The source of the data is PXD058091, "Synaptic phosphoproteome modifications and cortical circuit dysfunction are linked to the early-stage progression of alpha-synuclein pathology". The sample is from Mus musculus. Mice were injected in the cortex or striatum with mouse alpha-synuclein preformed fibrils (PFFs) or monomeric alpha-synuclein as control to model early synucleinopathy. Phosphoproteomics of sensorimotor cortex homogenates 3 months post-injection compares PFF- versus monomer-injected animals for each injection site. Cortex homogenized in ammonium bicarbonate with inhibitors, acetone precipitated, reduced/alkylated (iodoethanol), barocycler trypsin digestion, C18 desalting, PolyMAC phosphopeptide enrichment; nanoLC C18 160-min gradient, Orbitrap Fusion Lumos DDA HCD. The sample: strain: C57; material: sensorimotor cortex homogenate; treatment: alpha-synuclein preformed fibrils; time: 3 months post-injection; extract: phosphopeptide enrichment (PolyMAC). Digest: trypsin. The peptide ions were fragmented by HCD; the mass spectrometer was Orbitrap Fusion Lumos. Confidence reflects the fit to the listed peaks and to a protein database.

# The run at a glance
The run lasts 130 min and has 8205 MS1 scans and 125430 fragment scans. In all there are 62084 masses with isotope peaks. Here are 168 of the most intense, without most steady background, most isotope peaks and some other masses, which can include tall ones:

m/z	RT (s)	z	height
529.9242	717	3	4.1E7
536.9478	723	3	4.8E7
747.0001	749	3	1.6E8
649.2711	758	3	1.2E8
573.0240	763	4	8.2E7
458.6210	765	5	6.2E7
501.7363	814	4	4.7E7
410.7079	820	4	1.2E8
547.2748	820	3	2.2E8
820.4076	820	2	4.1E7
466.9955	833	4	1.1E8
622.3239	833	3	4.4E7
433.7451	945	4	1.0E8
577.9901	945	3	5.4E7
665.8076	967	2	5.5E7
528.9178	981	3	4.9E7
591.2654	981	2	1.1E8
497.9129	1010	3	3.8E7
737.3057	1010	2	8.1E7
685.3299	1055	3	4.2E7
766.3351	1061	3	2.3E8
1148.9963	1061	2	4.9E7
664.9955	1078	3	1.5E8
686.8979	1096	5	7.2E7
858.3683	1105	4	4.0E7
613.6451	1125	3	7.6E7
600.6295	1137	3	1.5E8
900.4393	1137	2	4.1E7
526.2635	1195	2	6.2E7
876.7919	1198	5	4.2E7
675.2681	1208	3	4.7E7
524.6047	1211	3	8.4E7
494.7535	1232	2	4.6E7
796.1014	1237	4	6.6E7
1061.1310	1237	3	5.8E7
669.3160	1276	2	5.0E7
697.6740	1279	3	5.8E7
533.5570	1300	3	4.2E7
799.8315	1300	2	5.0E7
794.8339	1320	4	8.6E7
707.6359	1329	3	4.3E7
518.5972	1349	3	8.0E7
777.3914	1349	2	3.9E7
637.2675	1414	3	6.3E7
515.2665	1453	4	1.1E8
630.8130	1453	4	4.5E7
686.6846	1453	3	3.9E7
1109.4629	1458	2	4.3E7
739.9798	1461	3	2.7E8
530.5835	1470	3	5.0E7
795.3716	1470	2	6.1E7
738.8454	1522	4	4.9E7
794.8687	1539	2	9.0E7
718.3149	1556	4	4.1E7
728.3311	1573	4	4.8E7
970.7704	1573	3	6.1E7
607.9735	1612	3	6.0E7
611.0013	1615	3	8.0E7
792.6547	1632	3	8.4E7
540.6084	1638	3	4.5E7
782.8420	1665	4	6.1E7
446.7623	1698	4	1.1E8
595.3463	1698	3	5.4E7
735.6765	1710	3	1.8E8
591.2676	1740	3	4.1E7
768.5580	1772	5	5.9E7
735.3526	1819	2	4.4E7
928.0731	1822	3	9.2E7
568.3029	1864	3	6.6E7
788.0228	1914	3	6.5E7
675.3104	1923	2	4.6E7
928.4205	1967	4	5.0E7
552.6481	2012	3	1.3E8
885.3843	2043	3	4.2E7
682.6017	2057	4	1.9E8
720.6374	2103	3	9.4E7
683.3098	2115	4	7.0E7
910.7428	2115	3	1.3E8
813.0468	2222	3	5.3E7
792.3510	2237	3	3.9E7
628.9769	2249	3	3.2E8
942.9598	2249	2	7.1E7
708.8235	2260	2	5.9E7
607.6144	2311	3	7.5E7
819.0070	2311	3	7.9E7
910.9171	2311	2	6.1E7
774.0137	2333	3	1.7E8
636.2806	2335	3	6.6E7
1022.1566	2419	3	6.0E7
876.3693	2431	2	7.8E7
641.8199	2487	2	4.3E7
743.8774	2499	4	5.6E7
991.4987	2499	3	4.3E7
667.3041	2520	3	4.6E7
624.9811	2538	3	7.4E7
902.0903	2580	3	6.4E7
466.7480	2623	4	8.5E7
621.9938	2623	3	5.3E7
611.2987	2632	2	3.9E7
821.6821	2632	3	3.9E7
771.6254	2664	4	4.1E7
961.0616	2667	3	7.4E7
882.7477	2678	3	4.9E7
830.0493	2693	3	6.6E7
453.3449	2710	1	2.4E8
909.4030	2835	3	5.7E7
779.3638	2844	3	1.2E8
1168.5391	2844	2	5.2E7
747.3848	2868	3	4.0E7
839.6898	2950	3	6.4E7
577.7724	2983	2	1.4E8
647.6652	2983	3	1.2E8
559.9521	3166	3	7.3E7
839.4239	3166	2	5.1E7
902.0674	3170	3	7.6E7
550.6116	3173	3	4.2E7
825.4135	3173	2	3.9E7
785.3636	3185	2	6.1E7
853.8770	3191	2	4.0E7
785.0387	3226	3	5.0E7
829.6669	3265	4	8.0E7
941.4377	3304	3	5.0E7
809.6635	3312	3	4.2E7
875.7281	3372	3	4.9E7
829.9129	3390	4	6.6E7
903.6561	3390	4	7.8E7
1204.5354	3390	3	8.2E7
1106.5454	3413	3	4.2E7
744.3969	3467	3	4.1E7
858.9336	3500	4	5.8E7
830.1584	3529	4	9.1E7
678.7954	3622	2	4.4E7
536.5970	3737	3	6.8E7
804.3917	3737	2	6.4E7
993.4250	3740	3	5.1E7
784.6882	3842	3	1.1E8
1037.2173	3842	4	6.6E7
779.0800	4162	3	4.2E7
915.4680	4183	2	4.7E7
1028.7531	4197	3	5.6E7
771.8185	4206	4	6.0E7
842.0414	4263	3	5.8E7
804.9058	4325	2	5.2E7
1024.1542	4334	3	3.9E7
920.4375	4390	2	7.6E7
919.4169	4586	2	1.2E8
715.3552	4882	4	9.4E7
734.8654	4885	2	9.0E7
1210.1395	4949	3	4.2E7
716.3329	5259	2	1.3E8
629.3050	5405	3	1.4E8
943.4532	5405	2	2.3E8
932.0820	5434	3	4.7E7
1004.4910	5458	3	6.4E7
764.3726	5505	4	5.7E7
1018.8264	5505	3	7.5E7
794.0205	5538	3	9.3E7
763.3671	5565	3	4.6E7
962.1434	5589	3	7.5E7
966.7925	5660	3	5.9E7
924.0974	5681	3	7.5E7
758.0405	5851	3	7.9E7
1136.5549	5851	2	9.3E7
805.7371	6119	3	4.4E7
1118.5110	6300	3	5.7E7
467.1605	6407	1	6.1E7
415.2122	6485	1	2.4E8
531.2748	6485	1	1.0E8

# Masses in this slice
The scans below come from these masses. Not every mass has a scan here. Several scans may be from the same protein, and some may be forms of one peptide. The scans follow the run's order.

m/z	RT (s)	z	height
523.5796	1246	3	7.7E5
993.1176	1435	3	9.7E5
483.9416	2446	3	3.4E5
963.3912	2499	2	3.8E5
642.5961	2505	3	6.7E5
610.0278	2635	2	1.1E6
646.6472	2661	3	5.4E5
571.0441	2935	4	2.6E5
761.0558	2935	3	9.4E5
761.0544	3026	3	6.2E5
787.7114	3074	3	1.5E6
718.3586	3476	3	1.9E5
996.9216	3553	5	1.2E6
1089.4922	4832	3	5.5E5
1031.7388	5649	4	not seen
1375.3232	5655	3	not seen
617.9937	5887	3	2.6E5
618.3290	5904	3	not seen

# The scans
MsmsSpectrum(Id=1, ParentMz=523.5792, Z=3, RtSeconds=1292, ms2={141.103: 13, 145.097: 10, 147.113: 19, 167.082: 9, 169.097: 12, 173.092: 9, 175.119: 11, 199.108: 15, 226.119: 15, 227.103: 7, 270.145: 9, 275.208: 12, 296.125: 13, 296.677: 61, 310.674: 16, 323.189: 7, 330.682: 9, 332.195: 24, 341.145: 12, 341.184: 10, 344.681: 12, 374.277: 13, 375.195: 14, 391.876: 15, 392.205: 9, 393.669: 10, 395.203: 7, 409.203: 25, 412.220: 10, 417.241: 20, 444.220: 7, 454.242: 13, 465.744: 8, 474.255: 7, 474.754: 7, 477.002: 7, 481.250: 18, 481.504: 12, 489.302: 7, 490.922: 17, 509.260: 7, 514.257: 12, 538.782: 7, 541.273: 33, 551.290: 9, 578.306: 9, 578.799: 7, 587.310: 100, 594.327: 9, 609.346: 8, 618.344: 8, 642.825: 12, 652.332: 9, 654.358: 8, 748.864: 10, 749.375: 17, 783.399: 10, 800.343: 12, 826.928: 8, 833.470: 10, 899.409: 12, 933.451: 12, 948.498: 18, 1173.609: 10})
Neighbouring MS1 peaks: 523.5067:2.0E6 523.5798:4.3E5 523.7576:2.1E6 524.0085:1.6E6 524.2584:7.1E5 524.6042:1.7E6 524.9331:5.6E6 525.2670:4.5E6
First choice: unknown

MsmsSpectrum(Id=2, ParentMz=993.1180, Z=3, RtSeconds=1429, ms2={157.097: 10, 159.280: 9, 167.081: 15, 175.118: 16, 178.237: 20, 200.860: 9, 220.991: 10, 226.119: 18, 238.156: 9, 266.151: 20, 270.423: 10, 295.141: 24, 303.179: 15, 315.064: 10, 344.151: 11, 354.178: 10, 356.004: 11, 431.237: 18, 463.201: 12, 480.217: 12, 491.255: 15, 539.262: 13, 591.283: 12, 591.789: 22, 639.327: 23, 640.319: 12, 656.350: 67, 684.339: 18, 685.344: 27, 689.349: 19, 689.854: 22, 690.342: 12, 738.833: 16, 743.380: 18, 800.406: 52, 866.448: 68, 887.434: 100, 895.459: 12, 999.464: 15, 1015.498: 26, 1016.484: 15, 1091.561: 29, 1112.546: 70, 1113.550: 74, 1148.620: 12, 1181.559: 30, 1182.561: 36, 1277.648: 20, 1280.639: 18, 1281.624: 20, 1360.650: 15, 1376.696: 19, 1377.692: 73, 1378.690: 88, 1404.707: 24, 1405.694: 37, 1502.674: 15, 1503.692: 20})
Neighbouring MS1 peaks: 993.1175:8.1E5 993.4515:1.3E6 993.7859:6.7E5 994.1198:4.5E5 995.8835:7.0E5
First choice: S(+79.97)PSQQRLSPQGQQPVS(+79.97)PQSGSPQQQR (confidence 0.55) or SPSQQRLS(+79.97)PQGQQPVS(+79.97)PQSGSPQQQR (confidence 0.40)
Positional isomers that this scan does not fully resolve.
Source protein: Synapsin-3 (Syn3, Q8JZP2)
Assigned peaks, assuming the first:
b2-98: 167.081
y1: 175.118
internal-PQ: 226.119
y2: 303.179
internal-QQP: 354.178
y3: 431.237
internal-PQGQQ: 539.262
y11-98^2+: 591.283
y5-17: 639.327
y5: 656.350
y13-98^2+: 689.349
y13-98^2+ iso1: 689.854
y6: 743.380
y7: 800.406
b8-98: 866.448
y8: 887.434
y9: 1015.498
b10-98: 1091.561
y10: 1112.546
y10 iso1: 1113.550
y11-98: 1181.559
y11-98 iso1: 1182.561
y12-98: 1280.639
y13-98: 1377.692
y13-98 iso1: 1378.690
b13-98: 1404.707
y25^2+: 1405.694
b13: 1502.674

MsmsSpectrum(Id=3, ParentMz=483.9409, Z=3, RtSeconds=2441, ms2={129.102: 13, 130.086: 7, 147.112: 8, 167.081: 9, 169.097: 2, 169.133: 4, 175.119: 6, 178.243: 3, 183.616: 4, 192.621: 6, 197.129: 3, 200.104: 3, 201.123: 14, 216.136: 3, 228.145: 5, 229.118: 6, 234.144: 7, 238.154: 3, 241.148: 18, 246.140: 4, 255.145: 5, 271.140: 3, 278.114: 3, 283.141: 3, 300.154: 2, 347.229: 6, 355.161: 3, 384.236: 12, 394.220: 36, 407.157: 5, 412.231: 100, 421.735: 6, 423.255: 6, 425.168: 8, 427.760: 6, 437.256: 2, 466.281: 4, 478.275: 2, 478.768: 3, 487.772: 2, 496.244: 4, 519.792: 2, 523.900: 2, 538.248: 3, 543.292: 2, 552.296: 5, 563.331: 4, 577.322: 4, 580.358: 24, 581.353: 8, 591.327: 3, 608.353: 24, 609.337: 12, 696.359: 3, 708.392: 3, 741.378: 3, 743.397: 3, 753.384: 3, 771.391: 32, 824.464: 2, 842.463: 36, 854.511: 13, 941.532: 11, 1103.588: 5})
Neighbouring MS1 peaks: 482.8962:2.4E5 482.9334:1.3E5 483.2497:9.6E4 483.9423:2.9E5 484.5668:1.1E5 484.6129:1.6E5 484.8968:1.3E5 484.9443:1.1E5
First choice: RAPSPVVS(-18.01)PTELSK (confidence 0.85) or something else (confidence 0.15)
Source protein: SH3 and multiple ankyrin repeat domains protein 2 (Shank2, Q80Z38)
Assigned peaks:
y1-18: 129.102
y1-17: 130.086
y1: 147.112
internal-S(-18.01)P: 167.081
internal-AP: 169.097
internal-PV-28: 169.133
internal-PV: 197.129
internal-LS: 201.123
y2-18: 216.136
b2: 228.145
y2: 234.144
b5-18^2+: 246.140
b5^2+: 255.145
y3: 347.229
a4: 384.236
b4-18: 394.220
b4: 412.231
y8^2+: 421.735
b9^2+: 437.256
b10-18^2+: 478.768
b10^2+: 487.772
y10^2+: 519.792
b11-18^2+: 543.292
b11^2+: 552.296
y5: 577.322
a6: 580.358
b6-17: 591.327
b6: 608.353
y7: 743.397
y8-18: 824.464
y8: 842.463
y9: 941.532
b11: 1103.588

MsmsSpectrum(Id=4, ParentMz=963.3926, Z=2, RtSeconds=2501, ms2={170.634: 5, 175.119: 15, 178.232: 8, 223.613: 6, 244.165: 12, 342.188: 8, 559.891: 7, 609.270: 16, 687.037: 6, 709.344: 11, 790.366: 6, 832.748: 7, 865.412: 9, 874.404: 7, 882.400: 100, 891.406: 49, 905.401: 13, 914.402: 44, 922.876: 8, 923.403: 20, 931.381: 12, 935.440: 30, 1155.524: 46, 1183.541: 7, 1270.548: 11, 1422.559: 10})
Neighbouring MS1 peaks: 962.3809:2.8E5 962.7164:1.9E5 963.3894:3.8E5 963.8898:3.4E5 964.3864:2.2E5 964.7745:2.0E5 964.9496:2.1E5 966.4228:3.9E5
First choice: GQRS(+79.97)M(+15.99)DGYPEQFC(+57.02)VR (confidence 0.90)
Source protein: Leucine-rich repeat-containing protein 7 (Lrrc7, Q80TE7)
Assigned peaks:
y1: 175.119
b3: 342.188
y5: 709.344
precursor-98^2+: 914.402
precursor-64^2+: 931.381
y7: 935.440
y9: 1155.524
y10: 1270.548

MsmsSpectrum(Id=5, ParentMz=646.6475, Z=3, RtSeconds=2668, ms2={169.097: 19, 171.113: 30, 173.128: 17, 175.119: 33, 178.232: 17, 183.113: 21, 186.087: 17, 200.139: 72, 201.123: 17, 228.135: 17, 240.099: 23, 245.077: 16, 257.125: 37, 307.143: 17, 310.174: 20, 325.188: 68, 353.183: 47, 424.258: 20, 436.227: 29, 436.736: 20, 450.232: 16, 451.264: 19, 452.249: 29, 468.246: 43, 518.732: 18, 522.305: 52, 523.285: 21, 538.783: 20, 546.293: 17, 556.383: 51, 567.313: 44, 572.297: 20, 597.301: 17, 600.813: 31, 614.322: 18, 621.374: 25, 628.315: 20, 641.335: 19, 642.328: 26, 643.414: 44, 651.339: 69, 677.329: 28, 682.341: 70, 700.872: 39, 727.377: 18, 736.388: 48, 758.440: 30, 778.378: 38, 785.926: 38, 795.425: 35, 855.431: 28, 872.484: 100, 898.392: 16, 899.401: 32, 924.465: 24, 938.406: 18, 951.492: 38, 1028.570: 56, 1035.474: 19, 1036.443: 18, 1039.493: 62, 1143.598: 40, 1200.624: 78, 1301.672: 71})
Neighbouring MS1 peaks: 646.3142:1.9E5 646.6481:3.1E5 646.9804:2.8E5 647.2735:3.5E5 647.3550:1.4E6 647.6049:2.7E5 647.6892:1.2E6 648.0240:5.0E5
First choice: FKKS(+79.97)QSIDEIDVGTYK (confidence 0.60) or FKKSQS(+79.97)IDEIDVGTYK (confidence 0.30)
Positional isomers that this scan does not fully resolve.
Source protein: Leucine-rich repeat-containing protein 7 (Lrrc7, Q80TE7)
Assigned peaks, assuming the first:
y2: 310.174
y4-18: 450.232
y4: 468.246
y5: 567.313
y6: 682.341
y7: 795.425
y8: 924.465
y9: 1039.493

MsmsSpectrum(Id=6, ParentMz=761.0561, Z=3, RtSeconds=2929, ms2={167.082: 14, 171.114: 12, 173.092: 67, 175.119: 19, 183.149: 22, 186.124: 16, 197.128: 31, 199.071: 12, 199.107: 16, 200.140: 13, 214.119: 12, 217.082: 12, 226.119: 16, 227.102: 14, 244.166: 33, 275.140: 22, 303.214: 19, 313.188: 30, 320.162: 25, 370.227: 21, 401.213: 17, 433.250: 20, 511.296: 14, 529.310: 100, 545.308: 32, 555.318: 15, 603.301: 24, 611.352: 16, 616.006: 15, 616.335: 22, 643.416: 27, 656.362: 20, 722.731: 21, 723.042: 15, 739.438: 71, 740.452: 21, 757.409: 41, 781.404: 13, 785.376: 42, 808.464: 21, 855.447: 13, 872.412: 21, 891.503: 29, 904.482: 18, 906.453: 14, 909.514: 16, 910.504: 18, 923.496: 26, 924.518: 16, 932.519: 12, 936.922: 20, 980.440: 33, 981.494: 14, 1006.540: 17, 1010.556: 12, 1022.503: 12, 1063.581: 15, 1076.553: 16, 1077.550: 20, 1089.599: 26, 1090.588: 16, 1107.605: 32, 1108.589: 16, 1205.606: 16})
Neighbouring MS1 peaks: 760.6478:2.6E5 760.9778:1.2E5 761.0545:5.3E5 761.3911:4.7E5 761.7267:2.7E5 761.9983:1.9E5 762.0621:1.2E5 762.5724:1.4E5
First choice: TAFPSKLETTPTTS(+79.97)PLPERK (confidence 0.90)
Source protein: Leucine-rich repeat-containing protein 7 (Lrrc7, Q80TE7)
Assigned peaks:
b2: 173.092
y2: 303.214
y5-17^2+: 313.188
b3: 320.162
y6^2+: 370.227
y4-18: 511.296
y4: 529.310
internal-PSKLE: 555.318
y10^2+: 603.301
internal-PSKLET: 656.362
y6: 739.438
y7-98: 808.464
y7: 906.453
y8-98: 909.514
y17-98^2+: 932.519
y17^2+: 981.494
y9-98: 1010.556
b10: 1076.553
b10 iso1: 1077.550
y10-98: 1107.605
y10: 1205.606

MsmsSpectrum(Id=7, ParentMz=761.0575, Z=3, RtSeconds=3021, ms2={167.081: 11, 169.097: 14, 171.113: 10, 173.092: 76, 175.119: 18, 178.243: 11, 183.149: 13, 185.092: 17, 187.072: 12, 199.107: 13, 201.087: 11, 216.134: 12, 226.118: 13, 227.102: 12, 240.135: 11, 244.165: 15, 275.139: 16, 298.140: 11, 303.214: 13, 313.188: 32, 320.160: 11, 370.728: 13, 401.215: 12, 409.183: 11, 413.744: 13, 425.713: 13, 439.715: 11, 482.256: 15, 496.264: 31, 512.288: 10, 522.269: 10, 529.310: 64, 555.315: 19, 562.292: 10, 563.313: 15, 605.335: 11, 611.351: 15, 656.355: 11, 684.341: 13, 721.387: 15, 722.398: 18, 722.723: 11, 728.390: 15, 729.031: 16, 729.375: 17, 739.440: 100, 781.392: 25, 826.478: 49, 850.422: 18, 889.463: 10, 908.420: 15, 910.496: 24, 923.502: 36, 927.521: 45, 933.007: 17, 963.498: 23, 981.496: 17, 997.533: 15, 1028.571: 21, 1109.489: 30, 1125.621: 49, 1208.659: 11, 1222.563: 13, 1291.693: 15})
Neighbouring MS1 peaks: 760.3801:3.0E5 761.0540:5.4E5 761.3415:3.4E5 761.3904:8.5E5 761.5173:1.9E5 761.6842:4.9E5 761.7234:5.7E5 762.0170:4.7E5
Same precursor as scan 6, but 2 min later. A modification may sit on another residue here, which would move the fragments between the two sites. The peaks in common include scan 6's b2, b3, y2, y4, y6 and y17^2+.
First choice: TAFPSKLETT(+79.97)PTTSPLPERK (confidence 0.90) or TAFPSKLET(+79.97)TPTTSPLPERK (confidence 0.05)
Positional isomers that this scan does not fully resolve.
Source protein: Leucine-rich repeat-containing protein 7 (Lrrc7, Q80TE7)
Assigned peaks, assuming the first:
internal-PS-18: 167.081
internal-PT-28: 171.113
b2: 173.092
internal-PS: 185.092
internal-PT: 199.107
internal-SK: 216.134
internal-PE: 227.102
y2: 303.214
y5-17^2+: 313.188
b3: 320.160
y7^2+: 413.744
y4-17: 512.288
y4: 529.310
internal-PSKLE: 555.315
y10^2+: 563.313
precursor-98^3+: 728.390
y6: 739.440
y7: 826.478
y15^2+: 889.463
y8-17: 910.496
y8: 927.521
y17^2+: 981.496
y9: 1028.571
y10: 1125.621
y11-98: 1208.659

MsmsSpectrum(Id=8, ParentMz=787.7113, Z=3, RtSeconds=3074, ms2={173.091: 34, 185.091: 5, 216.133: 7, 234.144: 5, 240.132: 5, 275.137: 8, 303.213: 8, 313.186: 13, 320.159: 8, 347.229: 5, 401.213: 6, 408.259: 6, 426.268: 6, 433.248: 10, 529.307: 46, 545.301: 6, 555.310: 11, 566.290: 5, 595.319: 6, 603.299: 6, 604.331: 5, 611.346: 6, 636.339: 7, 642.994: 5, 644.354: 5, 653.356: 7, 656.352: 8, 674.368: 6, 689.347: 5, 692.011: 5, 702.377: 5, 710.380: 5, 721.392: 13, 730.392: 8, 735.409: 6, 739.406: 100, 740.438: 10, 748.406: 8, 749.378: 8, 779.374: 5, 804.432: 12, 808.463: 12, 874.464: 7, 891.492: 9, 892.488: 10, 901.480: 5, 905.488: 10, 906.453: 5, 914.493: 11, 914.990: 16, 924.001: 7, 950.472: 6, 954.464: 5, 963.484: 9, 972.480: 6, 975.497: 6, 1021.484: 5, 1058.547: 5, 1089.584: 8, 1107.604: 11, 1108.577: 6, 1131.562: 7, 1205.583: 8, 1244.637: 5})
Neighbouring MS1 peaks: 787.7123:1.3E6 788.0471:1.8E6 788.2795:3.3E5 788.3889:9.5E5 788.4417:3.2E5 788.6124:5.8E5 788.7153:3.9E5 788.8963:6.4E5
Against scan 7, the neutral mass is about 79.96 Da heavier. Recurring here: that scan's b2, b3, y2 and y4. Moved by the same mass, divided by the ion's charge: that scan's y10 to 1205.583, y10^2+ to 603.299, y17^2+ to 1021.484.
First choice: TAFPSKLETT(+79.97)PTTS(+79.97)PLPERK (confidence 0.80) or TAFPSKLET(+79.97)TPTTS(+79.97)PLPERK (confidence 0.05) or something else (confidence 0.15)
Positional isomers that this scan does not fully resolve.
Source protein: Leucine-rich repeat-containing protein 7 (Lrrc7, Q80TE7)
Assigned peaks, assuming the first:
b2: 173.091
y2: 303.213
y5-17^2+: 313.186
b3: 320.159
internal-PSKL: 426.268
y4: 529.307
internal-PSKLE: 555.310
y10^2+: 603.299
y7-98: 808.463
b8: 874.464
y17^2+: 1021.484
b10-98: 1058.547
y10-98: 1107.604
y10: 1205.583

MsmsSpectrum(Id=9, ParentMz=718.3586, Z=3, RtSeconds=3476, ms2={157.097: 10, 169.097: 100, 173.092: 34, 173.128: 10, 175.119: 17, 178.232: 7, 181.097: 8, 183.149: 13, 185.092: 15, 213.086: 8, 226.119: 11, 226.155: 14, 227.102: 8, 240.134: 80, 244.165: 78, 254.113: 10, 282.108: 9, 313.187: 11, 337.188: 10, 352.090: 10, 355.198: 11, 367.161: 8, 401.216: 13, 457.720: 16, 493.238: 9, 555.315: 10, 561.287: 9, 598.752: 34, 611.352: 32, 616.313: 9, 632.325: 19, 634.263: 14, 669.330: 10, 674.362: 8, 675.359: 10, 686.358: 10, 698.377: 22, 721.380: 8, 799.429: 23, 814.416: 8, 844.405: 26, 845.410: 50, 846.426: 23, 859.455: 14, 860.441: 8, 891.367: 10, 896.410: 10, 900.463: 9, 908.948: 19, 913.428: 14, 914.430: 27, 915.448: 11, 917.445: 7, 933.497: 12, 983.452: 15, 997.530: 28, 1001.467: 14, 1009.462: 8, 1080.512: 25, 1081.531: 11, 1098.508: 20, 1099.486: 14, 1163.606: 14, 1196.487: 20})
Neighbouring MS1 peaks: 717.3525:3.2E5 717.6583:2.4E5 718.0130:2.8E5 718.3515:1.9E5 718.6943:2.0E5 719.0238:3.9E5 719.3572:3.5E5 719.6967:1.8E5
First choice: TAFPSKLETT(+79.97)PTTSPLPER (confidence 0.50) or TAFPS(+79.97)KLETTPTTSPLPER (confidence 0.30) or TAFPSKLET(+79.97)TPTTSPLPER (confidence 0.20)
Positional isomers that this scan does not fully resolve.
Source protein: Leucine-rich repeat-containing protein 7 (Lrrc7, Q80TE7)
Assigned peaks, assuming the first:
b2: 173.092
y1: 175.119
y3: 401.216
y5: 611.352
y6: 698.377
y7: 799.429
y8: 900.463
y16-17^2+: 908.948
y16^2+: 917.445
y9: 997.530

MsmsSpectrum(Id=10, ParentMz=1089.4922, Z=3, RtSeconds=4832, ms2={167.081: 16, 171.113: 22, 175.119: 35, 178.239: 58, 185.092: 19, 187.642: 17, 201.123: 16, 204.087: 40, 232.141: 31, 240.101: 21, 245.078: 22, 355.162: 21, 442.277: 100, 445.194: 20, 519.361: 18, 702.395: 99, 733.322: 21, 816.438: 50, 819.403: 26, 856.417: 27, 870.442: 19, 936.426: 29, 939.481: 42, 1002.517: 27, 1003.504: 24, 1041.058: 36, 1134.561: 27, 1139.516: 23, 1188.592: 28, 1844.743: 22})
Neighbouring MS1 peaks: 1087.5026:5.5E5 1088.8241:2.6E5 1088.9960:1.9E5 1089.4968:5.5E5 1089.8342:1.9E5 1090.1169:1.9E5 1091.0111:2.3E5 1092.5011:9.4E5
First choice: TPSQQSNILDN(+0.98)GQEDVS(+79.97)PSGQWNPYPLGR isolated at M+1 (confidence 0.40) or TPSQQSNILDNGQEDVS(+79.97)PSGQ(+0.98)WNPYPLGR isolated at M+1 (confidence 0.25) or TPSQQSNILDNGQEDVS(+79.97)PSGQWNPYPLGR isolated at M+2 (confidence 0.20) or something else (confidence 0.15)
The extra dalton could be deamidation or an isotope peak.
Source protein: Leucine-rich repeat-containing protein 7 (Lrrc7, Q80TE7)
Assigned peaks, assuming the first:
internal-PS-18: 167.081
a2: 171.113
y1: 175.119
internal-PS: 185.092
y2: 232.141
internal-ED: 245.078
y4: 442.277
y6: 702.395
y7: 816.438
b8: 856.417
y8: 1002.517

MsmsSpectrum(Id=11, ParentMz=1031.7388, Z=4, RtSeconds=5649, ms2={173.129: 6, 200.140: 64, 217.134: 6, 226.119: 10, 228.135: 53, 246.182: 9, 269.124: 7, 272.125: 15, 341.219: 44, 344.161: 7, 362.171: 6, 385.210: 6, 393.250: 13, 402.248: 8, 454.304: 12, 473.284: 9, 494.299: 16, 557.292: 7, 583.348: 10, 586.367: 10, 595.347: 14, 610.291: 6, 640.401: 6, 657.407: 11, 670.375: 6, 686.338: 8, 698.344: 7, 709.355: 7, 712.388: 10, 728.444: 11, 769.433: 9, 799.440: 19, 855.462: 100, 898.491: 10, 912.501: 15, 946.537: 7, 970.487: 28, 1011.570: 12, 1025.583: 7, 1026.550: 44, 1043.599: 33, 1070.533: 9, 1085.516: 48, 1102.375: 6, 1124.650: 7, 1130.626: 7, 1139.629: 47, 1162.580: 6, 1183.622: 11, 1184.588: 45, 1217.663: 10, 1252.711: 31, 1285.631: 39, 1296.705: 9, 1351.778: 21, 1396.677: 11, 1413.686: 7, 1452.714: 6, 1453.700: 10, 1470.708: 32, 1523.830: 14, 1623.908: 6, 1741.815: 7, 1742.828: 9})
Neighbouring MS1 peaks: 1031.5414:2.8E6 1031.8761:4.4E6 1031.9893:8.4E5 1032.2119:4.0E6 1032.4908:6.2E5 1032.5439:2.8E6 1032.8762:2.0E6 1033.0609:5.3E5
First choice: S(+79.97)SQGSSMEIDPQATEPGQLRPDDSLTVSSPFAAAIAGAVR (confidence 0.40) or SSQGS(+79.97)SMEIDPQATEPGQLRPDDSLTVSSPFAAAIAGAVR (confidence 0.20) or SS(+79.97)QGSSMEIDPQATEPGQLRPDDSLTVSSPFAAAIAGAVR (confidence 0.15) or SSQGSS(+79.97)MEIDPQATEPGQLRPDDSLTVSSPFAAAIAGAVR (confidence 0.15)
Positional isomers that this scan does not fully resolve.
Source protein: SH3 and multiple ankyrin repeat domains protein 2 (Shank2, Q80Z38)
Assigned peaks, assuming the first:
y4: 402.248
y5: 473.284
y6: 586.367
y7: 657.407
y8: 728.444
y10: 946.537
y11: 1043.599
b10: 1102.375
y12: 1130.626
y13: 1217.663
Likely co-fragmented peptide: NIILEEGKEILVGDVGQTVDDPYTTFVK, 3+, precursor 1031.54. Ions: b2 228.135, y2 246.182, b3 341.219, y3 393.250, b4 454.304, y4 494.299, b5 583.348, y5 595.347, b6 712.388, y7 855.462, y8 970.487, b9 1026.550, y9 1085.516, b10 1139.629, y10 1184.588, b11 1252.711, y11 1285.631, b12 1351.778, y12 1413.686, y13 1470.708, b14 1523.830

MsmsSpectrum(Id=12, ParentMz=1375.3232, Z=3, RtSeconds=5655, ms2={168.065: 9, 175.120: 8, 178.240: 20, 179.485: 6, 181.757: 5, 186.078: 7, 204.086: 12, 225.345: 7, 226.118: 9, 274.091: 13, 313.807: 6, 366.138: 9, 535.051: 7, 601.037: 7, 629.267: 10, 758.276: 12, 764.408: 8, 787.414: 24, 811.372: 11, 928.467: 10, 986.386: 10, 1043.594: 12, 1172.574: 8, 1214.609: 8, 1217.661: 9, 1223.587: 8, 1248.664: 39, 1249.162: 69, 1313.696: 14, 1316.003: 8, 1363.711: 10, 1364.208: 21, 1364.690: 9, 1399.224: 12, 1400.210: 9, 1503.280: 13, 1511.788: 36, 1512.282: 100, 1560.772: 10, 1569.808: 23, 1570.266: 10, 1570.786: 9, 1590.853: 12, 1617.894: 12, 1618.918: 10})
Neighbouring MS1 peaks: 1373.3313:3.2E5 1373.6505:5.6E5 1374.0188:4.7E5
First choice: S(+79.97)SQGSSMEIDPQATEPGQLRPDDSLTVSSPFAAAIAGAVR (confidence 0.30) or SSQGS(+79.97)SMEIDPQATEPGQLRPDDSLTVSSPFAAAIAGAVR (confidence 0.10) or SS(+79.97)QGSSMEIDPQATEPGQLRPDDSLTVSSPFAAAIAGAVR (confidence 0.10) or SSQGSS(+79.97)MEIDPQATEPGQLRPDDSLTVSSPFAAAIAGAVR (confidence 0.10) or something else (confidence 0.40)
Positional isomers that this scan does not fully resolve.
Source protein: SH3 and multiple ankyrin repeat domains protein 2 (Shank2, Q80Z38), if the peptide is right
Assigned peaks, assuming the first:
y1: 175.120
y11: 1043.594
y13: 1217.661
y25^2+: 1248.664
y25^2+ iso1: 1249.162
y27^2+: 1363.711
y27^2+ iso1: 1364.208
y28^2+: 1399.224
y30-17^2+: 1503.280
y30^2+: 1511.788
y30^2+ iso1: 1512.282
y31-17^2+: 1560.772
y17: 1617.894

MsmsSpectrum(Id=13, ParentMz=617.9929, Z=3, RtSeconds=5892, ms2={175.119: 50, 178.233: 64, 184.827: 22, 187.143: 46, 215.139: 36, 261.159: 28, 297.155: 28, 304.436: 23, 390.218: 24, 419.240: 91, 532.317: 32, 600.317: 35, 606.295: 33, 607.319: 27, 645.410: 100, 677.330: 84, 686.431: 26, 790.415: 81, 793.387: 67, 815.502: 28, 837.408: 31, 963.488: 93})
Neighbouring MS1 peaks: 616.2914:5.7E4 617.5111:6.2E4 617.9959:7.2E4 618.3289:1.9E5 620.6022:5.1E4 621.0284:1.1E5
First choice: TIVAAGS(+79.97)VEEAVILPFR (confidence 0.85) or something else (confidence 0.15)
Source protein: SH3 and multiple ankyrin repeat domains protein 2 (Shank2, Q80Z38)
Assigned peaks:
y1: 175.119
a2: 187.143
b2: 215.139
y3: 419.240
y4: 532.317
y5: 645.410
y7: 815.502

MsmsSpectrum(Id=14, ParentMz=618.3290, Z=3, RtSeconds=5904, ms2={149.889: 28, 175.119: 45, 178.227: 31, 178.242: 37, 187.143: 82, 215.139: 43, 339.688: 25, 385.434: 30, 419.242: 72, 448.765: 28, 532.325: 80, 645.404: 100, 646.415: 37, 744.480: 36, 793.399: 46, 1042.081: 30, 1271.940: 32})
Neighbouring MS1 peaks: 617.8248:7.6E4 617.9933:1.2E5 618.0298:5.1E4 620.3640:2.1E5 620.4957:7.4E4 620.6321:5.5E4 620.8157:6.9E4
First choice: TIVAAGS(+79.97)VEEAVILPFR isolated at M+1 (confidence 0.90)
Source protein: SH3 and multiple ankyrin repeat domains protein 2 (Shank2, Q80Z38)
Assigned peaks:
y1: 175.119
a2: 187.143
b2: 215.139
y3: 419.242
y4: 532.325
y5: 645.404
y6: 744.480

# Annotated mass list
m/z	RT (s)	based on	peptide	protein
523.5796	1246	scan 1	unknown	-
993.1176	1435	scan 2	S(+79.97)PSQQRLSPQGQQPVS(+79.97)PQSGSPQQQR (site uncertain)	Syn3
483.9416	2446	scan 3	RAPSPVVS(-18.01)PTELSK	Shank2
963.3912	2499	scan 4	GQRS(+79.97)M(+15.99)DGYPEQFC(+57.02)VR	Lrrc7
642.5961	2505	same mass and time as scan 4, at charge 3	GQRS(+79.97)M(+15.99)DGYPEQFC(+57.02)VR	Lrrc7
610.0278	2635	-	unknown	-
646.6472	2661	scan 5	FKKS(+79.97)QSIDEIDVGTYK (site uncertain)	Lrrc7
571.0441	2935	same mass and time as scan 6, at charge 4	TAFPSKLETTPTTS(+79.97)PLPERK	Lrrc7
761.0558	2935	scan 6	TAFPSKLETTPTTS(+79.97)PLPERK	Lrrc7
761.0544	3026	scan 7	TAFPSKLETT(+79.97)PTTSPLPERK (site uncertain)	Lrrc7
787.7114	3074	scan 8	TAFPSKLETT(+79.97)PTTS(+79.97)PLPERK (site uncertain)	Lrrc7
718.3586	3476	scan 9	TAFPSKLETT(+79.97)PTTSPLPER (site uncertain)	Lrrc7
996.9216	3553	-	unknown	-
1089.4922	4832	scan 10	TPSQQSNILDN(+0.98)GQEDVS(+79.97)PSGQWNPYPLGR isolated at M+1 (uncertain)	Lrrc7
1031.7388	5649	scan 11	S(+79.97)SQGSSMEIDPQATEPGQLRPDDSLTVSSPFAAAIAGAVR (site uncertain)	Shank2
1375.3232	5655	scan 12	S(+79.97)SQGSSMEIDPQATEPGQLRPDDSLTVSSPFAAAIAGAVR (only a guess)	Shank2, if the peptide is right
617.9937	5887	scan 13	TIVAAGS(+79.97)VEEAVILPFR	Shank2
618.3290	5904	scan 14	TIVAAGS(+79.97)VEEAVILPFR isolated at M+1	Shank2

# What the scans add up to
- Scans 3, 11, 13 and 14: 3 peptides of SH3 and multiple ankyrin repeat domains protein 2 (Shank2, Q80Z38). These scans cover residues 673-712, 999-1015 and 1331-1344 of its 1476 residues. Scan 12 may belong here too.
- Scans 4, 5, 6, 7, 8, 9 and 10: 5 peptides of Leucine-rich repeat-containing protein 7 (Lrrc7, Q80TE7). These scans cover residues 856-875, 944-959, 1286-1314 and 1389-1403 of its 1490 residues.